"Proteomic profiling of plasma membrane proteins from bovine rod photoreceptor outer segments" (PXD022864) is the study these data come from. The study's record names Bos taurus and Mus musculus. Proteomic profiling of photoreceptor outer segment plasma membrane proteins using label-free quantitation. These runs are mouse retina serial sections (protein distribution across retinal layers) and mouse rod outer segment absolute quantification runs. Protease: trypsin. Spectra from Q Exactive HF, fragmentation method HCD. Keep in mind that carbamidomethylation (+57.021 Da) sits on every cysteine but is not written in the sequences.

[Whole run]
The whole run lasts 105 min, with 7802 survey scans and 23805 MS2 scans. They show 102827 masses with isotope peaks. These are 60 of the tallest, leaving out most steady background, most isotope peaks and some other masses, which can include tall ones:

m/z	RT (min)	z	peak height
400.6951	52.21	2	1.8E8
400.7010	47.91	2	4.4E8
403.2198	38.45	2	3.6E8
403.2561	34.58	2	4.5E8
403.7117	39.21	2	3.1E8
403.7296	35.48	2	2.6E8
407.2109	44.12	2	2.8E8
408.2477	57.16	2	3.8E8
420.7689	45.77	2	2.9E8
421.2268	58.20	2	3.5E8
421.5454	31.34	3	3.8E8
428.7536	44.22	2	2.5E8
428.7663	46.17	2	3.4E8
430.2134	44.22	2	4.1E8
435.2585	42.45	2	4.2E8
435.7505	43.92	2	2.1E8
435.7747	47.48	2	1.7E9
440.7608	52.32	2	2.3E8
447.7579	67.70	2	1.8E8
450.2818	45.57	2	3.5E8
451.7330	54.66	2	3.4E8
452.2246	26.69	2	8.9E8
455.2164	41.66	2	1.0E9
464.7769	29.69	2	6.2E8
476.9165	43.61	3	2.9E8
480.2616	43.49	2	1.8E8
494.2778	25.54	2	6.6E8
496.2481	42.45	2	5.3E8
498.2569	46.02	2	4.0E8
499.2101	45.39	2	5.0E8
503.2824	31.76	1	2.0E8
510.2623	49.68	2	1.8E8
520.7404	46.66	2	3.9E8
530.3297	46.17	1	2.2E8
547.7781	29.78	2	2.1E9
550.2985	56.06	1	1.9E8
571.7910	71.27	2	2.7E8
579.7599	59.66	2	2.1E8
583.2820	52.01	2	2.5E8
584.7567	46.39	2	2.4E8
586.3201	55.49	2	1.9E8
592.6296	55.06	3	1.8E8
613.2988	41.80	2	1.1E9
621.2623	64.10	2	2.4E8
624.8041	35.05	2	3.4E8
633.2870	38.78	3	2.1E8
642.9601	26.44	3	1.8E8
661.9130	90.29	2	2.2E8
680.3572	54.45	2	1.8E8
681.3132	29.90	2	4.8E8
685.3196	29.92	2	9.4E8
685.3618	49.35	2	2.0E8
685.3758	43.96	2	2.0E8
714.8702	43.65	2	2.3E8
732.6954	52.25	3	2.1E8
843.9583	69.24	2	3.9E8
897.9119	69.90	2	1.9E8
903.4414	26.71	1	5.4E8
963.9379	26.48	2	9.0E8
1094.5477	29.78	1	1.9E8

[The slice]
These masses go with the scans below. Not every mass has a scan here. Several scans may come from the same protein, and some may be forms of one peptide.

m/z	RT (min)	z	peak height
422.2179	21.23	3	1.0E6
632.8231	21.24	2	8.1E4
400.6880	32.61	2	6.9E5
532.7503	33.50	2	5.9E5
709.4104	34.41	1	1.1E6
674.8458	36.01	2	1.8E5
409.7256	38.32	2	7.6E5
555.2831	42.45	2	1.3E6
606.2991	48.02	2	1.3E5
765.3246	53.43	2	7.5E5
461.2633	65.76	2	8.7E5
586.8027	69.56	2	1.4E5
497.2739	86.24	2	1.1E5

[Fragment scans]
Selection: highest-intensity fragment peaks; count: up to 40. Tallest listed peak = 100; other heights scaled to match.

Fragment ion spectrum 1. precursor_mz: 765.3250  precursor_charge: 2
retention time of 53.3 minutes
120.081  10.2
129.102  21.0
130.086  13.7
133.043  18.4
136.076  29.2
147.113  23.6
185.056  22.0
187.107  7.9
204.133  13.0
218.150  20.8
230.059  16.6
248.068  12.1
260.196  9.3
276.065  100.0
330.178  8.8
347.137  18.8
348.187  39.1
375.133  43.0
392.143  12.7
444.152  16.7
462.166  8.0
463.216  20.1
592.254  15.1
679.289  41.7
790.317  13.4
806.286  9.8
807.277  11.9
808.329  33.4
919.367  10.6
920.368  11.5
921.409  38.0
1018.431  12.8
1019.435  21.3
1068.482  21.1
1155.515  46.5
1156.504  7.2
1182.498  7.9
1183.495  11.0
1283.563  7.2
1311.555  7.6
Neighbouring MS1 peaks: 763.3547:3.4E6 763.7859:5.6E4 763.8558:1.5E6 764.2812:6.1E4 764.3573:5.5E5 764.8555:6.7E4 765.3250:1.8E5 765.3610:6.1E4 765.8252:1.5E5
Top hit: CDVSFLESEDGSGK (99%)
Protein: Hexokinase-2 (Hk2, O08528)
Annotated peaks:
mz,ion
276.065,b2
1155.515,y11
375.133,b3
679.289,y7
348.187,y4
921.409,y9
808.329,y8
147.113,y1
1068.482,y10
129.102,y1-18
463.216,y5
347.137,a3
133.043,a1
444.152,b4-18
592.254,y6
130.086,y1-17
790.317,y8-18
204.133,y2
248.068,a2
120.081,immonium F
330.178,y4-18
462.166,b4
187.107,y2-17

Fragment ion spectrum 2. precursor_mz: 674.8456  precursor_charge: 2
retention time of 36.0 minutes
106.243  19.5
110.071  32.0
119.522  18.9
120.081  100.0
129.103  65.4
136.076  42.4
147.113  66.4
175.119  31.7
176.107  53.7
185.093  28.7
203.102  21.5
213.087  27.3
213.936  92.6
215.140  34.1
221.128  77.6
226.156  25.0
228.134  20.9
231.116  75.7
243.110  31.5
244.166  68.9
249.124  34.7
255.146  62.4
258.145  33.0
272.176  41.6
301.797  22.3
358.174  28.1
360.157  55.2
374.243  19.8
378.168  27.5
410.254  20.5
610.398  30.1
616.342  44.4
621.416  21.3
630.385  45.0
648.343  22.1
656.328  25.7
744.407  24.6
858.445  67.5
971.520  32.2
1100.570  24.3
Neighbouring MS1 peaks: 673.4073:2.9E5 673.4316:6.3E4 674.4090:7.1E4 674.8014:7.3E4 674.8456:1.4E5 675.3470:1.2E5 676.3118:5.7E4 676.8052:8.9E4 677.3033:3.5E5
Top hit: FTELNQNQVQK (99%)
Protein: Hexokinase-2 (Hk2, O08528)
Annotated peaks:
mz,ion
120.081,immonium F
221.128,a2
231.116,b2-18
858.445,y7
147.113,y1
129.103,y1-18
360.157,b3-18
616.342,y5
249.124,b2
258.145,y2-17
971.520,y8
243.110,internal NQ
378.168,b3
744.407,y6
1100.570,y9
228.134,internal LN
374.243,y3

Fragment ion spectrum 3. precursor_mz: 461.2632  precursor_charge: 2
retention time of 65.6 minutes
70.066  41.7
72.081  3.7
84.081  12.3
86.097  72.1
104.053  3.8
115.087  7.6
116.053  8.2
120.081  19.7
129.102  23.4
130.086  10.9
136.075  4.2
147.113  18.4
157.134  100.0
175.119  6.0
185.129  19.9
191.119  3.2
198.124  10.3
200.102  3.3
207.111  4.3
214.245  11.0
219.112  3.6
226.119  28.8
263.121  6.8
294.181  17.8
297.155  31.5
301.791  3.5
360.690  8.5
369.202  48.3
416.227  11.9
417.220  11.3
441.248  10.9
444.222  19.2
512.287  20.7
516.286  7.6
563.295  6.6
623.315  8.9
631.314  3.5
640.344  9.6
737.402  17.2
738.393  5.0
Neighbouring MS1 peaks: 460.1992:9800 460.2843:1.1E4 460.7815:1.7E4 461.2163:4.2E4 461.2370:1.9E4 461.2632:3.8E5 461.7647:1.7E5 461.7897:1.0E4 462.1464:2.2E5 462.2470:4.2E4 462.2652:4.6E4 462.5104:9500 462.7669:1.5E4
Top hit: ALPQAFFK (99%)
Protein: BBSome complex member BBS1 (Bbs1, Q3V3N7)
Annotated peaks:
mz,ion
157.134,a2
86.097,immonium L/I
369.202,y6^2
70.066,immonium P
297.155,internal PQA
226.119,internal PQ
129.102,y1-18
512.287,y4
185.129,b2
120.081,immonium F
444.222,internal PQAF
147.113,y1
294.181,y2
737.402,y6
84.081,immonium K-17
441.248,y3
130.086,y1-17
198.124,internal PQ-28
640.344,y5
623.315,y5-17
360.690,y6-17^2
219.112,internal AF
200.102,internal QA
191.119,internal AF-28

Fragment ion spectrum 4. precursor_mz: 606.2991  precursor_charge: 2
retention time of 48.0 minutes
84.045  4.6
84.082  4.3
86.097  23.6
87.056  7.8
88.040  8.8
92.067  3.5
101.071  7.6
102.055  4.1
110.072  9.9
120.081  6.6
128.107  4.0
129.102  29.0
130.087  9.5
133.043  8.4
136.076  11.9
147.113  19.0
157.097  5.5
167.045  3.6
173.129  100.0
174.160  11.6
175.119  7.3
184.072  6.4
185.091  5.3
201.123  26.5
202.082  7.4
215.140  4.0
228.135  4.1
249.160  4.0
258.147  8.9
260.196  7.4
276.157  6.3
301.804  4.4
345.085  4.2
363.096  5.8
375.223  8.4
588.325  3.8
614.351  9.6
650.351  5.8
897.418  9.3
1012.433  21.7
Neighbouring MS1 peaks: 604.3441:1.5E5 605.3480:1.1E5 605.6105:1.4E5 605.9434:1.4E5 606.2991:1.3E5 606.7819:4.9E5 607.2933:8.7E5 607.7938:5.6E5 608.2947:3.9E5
Top hit: unidentified

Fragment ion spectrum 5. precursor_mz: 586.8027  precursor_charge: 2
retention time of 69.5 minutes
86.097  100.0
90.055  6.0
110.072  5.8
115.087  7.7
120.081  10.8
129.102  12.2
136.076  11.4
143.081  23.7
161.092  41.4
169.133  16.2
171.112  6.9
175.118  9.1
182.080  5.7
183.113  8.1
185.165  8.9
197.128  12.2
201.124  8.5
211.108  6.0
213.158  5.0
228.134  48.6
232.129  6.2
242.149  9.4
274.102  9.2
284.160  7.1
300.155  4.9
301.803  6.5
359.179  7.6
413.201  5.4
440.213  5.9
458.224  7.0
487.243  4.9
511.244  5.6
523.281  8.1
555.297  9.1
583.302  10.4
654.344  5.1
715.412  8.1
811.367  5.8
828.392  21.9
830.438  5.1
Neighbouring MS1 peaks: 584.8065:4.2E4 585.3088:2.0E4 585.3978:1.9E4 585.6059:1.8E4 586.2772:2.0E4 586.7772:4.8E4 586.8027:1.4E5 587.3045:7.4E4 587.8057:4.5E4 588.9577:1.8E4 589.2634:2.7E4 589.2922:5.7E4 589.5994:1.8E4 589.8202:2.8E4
Top hit: INMPVSEGLAAA (99%)
Protein: BBSome complex member BBS1 (Bbs1, Q3V3N7)
Annotated peaks:
mz,ion
86.097,immonium L/I
228.134,b2
161.092,y2
143.081,y2-18
828.392,b8
169.133,internal PV-28
197.128,internal PV
242.149,internal GLA
274.102,internal SEG
555.297,b5
359.179,b3
284.160,internal PVS
171.112,internal GL
232.129,y3
211.108,b2-17
90.055,y1
811.367,b8-17
413.201,internal PVSE
300.155,internal EGL

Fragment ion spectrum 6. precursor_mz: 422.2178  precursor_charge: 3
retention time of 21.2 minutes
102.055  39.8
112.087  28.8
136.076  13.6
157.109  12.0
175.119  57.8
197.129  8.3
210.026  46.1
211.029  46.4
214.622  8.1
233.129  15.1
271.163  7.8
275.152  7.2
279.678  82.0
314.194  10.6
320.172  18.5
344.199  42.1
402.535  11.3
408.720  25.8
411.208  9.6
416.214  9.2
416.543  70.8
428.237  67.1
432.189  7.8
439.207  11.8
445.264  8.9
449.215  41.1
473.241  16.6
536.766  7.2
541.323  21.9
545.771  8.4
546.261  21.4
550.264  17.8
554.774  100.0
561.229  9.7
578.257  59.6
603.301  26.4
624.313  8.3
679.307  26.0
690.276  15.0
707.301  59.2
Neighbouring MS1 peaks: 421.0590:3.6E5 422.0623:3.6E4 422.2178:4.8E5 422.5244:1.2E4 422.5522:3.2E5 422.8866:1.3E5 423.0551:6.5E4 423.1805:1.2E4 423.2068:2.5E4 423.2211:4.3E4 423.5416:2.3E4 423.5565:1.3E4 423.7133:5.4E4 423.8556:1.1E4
Top hit: RYEEEINRR (99%)
Protein: Keratin, type II cytoskeletal 71 (KRT71, Q148H5, Bos taurus) (or a close relative)
Annotated peaks:
mz,ion
554.774,y8^2
279.678,y4^2
416.543,precursor-17^3
428.237,y3-17
578.257,b4
707.301,b5
175.119,y1
344.199,y5^2
449.215,b3
102.055,immonium E
112.087,immonium R-17
679.307,a5
408.720,y6^2
541.323,y4-17
546.261,y8-17^2
320.172,b2
550.264,a4
473.241,y7^2
690.276,b5-17
136.076,immonium Y
157.109,y1-18
314.194,y2-17
561.229,b4-17
416.214,precursor-18^3
445.264,y3
545.771,b8^2
214.622,y3-17^2
432.189,b3-17
271.163,y4-17^2
536.766,b8-18^2

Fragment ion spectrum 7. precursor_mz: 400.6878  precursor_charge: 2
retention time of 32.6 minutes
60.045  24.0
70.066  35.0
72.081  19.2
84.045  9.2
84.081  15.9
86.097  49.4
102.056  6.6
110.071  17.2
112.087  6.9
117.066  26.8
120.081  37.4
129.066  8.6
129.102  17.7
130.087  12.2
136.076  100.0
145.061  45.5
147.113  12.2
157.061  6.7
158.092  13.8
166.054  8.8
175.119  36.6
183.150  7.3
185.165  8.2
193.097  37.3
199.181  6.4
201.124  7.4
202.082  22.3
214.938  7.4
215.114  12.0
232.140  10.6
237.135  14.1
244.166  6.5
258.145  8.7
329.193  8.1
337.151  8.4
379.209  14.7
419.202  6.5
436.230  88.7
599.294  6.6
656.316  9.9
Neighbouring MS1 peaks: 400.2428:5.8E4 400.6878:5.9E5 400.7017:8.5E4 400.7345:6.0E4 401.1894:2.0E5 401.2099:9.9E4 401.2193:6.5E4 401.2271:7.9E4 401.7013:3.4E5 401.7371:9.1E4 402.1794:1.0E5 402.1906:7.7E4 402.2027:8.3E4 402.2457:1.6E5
Top hit: SGGYGFGR (99%)
Protein: Keratin, type II cytoskeletal 71 (KRT71, Q148H5, Bos taurus) (or a close relative)
Annotated peaks:
mz,ion
136.076,immonium Y
436.230,y4
145.061,b2
120.081,immonium F
175.119,y1
117.066,a2
60.045,a1
202.082,b3
379.209,y3
158.092,y1-17
215.114,y2-17
232.140,y2
656.316,y6
112.087,immonium R-17
599.294,y5
419.202,y4-17

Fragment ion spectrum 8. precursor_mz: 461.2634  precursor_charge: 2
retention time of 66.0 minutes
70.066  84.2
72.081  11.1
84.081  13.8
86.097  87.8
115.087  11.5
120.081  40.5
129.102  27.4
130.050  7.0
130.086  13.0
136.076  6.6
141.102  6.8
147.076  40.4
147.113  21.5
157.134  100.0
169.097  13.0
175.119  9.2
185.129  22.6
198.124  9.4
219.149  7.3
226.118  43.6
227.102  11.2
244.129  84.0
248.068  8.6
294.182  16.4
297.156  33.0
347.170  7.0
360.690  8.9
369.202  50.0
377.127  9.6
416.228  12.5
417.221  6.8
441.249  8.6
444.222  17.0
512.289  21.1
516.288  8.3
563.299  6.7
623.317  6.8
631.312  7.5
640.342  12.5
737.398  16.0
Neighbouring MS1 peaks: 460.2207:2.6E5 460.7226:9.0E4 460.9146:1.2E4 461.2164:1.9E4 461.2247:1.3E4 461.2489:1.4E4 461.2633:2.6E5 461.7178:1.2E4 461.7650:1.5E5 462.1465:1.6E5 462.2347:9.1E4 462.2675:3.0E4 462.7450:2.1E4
The same precursor as scan 3 and at about the same time. The peaks in common include scan 3's b2, y1, y2, y3, y4, y5, y6 and y6^2.
Top hit: ALPQAFFK (99%)
Protein: BBSome complex member BBS1 (Bbs1, Q3V3N7)
Annotated peaks:
mz,ion
157.134,a2
86.097,immonium L/I
70.066,immonium P
369.202,y6^2
226.118,internal PQ
120.081,immonium F
297.156,internal PQA
129.102,y1-18
185.129,b2
147.113,y1
512.289,y4
444.222,internal PQAF
294.182,y2
737.398,y6
84.081,immonium K-17
130.086,y1-17
640.342,y5
198.124,internal PQ-28
360.690,y6-17^2
441.249,y3
347.170,internal QAF
623.317,y5-17

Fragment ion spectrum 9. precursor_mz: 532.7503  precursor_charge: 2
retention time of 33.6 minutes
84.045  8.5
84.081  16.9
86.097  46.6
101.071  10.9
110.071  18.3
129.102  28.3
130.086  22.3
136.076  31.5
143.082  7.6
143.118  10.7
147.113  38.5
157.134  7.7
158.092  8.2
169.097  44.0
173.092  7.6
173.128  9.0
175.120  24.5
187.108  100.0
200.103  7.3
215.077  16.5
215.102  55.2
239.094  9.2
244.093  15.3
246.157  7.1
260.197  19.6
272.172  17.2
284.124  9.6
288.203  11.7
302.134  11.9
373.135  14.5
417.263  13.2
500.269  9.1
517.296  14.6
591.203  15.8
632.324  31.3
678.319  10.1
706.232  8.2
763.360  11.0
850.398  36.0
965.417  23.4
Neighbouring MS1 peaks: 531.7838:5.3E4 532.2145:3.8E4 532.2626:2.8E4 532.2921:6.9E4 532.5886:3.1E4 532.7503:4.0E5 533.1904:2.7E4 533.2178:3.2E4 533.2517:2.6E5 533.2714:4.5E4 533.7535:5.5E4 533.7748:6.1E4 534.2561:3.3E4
Top hit: VDSMDQEIK (99%)
Protein: Keratin, type II cytoskeletal 71 (KRT71, Q148H5, Bos taurus) (or a close relative)
Annotated peaks:
mz,ion
187.108,a2
215.102,b2
86.097,immonium L/I
147.113,y1
850.398,y7
632.324,y5
129.102,y1-18
965.417,y8
130.086,y1-17
260.197,y2
84.081,immonium K-17
244.093,internal DQ
517.296,y4
373.135,internal DQE
302.134,b3
763.360,y6
101.071,immonium Q
284.124,b3-18
500.269,y4-17
84.045,immonium E-18

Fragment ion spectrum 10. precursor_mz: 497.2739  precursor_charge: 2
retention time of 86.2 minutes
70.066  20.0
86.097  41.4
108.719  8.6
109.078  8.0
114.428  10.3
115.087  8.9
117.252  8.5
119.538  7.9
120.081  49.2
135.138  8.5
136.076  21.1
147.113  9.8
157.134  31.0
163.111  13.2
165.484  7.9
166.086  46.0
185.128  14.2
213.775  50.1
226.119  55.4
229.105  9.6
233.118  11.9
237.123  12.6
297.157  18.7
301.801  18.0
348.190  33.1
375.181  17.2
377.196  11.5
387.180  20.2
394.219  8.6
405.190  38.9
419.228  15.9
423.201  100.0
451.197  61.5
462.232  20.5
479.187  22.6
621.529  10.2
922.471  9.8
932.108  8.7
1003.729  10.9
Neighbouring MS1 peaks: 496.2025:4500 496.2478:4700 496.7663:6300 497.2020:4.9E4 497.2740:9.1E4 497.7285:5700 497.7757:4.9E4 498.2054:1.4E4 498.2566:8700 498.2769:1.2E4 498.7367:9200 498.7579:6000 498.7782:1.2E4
Top hit: ALYALPQAF (99%)
Protein: BBSome complex member BBS1 (Bbs1, Q3V3N7)
Annotated peaks:
mz,ion
120.081,immonium F
166.086,y1
86.097,immonium L/I
348.190,b3
157.134,a2
136.076,immonium Y
462.232,y4
70.066,immonium P
297.157,internal PQA
419.228,b4
185.128,b2
237.123,y2

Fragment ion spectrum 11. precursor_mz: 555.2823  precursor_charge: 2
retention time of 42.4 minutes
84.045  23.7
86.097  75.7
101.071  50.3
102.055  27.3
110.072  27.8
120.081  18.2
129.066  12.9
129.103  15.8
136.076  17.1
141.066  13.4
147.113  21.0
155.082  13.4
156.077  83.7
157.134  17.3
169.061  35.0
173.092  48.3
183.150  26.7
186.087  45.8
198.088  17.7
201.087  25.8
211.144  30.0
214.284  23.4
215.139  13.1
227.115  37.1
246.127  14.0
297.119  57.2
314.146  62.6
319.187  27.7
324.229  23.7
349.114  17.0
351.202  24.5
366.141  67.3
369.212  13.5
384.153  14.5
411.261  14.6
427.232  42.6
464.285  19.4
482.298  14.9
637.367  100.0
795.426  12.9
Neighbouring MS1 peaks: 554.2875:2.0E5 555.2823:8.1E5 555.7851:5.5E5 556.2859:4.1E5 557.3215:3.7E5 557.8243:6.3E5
Top hit: EGQSAPLLSAH (99%)
Protein: BBSome complex member BBS1 (Bbs1, Q3V3N7)
Annotated peaks:
mz,ion
637.367,y6
156.077,y1
86.097,immonium L/I
314.146,y3
297.119,b3-18
101.071,immonium Q
186.087,internal GQ
427.232,y4
227.115,y2
169.061,b2-18
211.144,internal PL
110.072,immonium H
319.187,y6^2
102.055,a1
183.150,internal PL-28
324.229,internal PLL
84.045,immonium E-18
482.298,internal PLLSA
411.261,internal PLLS
384.153,b4-18
369.212,internal SAPL

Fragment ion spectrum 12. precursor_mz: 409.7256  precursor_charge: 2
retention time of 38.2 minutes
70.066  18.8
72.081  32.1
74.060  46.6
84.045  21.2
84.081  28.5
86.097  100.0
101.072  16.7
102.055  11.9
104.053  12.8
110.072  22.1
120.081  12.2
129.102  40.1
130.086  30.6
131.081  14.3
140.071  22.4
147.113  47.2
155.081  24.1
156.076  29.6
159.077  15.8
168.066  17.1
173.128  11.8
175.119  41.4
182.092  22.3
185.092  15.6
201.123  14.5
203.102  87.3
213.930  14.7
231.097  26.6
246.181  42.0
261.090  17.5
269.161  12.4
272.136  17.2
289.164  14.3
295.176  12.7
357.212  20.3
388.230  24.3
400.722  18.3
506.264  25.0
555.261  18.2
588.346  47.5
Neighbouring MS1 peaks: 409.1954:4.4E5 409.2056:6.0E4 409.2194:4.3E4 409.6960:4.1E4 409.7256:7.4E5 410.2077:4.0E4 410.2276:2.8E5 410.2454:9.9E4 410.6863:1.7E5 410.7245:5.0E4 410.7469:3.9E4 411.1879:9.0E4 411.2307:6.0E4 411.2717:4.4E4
Top hit: QALMEVK (98%)
Protein: Hexokinase-1 (Hk1, P17710)
Annotated peaks:
mz,ion
86.097,immonium L/I
147.113,y1
246.181,y2
129.102,y1-18
72.081,immonium V
130.086,y1-17
84.081,immonium K-17
506.264,y4
182.092,b2-18
84.045,immonium E-18
357.212,y3-18
400.722,precursor-18^2
555.261,b5-18
101.072,a1
104.053,immonium M
295.176,b3-18
102.055,immonium E

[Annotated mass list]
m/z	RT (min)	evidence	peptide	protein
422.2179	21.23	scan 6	RYEEEINRR	KRT71 (or a close relative)
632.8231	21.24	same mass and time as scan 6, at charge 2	RYEEEINRR	KRT71 (or a close relative)
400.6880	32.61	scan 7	SGGYGFGR	KRT71 (or a close relative)
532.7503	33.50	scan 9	VDSMDQEIK	KRT71 (or a close relative)
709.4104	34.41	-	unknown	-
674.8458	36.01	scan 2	FTELNQNQVQK	Hk2
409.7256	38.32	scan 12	QALMEVK	Hk1
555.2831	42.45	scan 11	EGQSAPLLSAH	Bbs1
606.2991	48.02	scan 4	unknown	-
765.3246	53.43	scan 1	CDVSFLESEDGSGK	Hk2
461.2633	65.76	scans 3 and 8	ALPQAFFK	Bbs1
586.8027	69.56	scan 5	INMPVSEGLAAA	Bbs1
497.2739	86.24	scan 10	ALYALPQAF	Bbs1

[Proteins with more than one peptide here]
- Scans 1 and 2: 2 peptides of Hexokinase-2 (Hk2, O08528). These scans cover residues 11-21 and 886-899 of its 917 residues.
- Scans 3, 5, 8, 10 and 11: 4 peptides of BBSome complex member BBS1 (Bbs1, Q3V3N7). These scans cover residues 526-536 and 571-593 of its 593 residues.
- Scans 6, 7 and 9: 3 peptides of Keratin, type II cytoskeletal 71 (KRT71, Q148H5, Bos taurus). These scans cover residues 68-75, 221-229 and 257-265 of its 525 residues.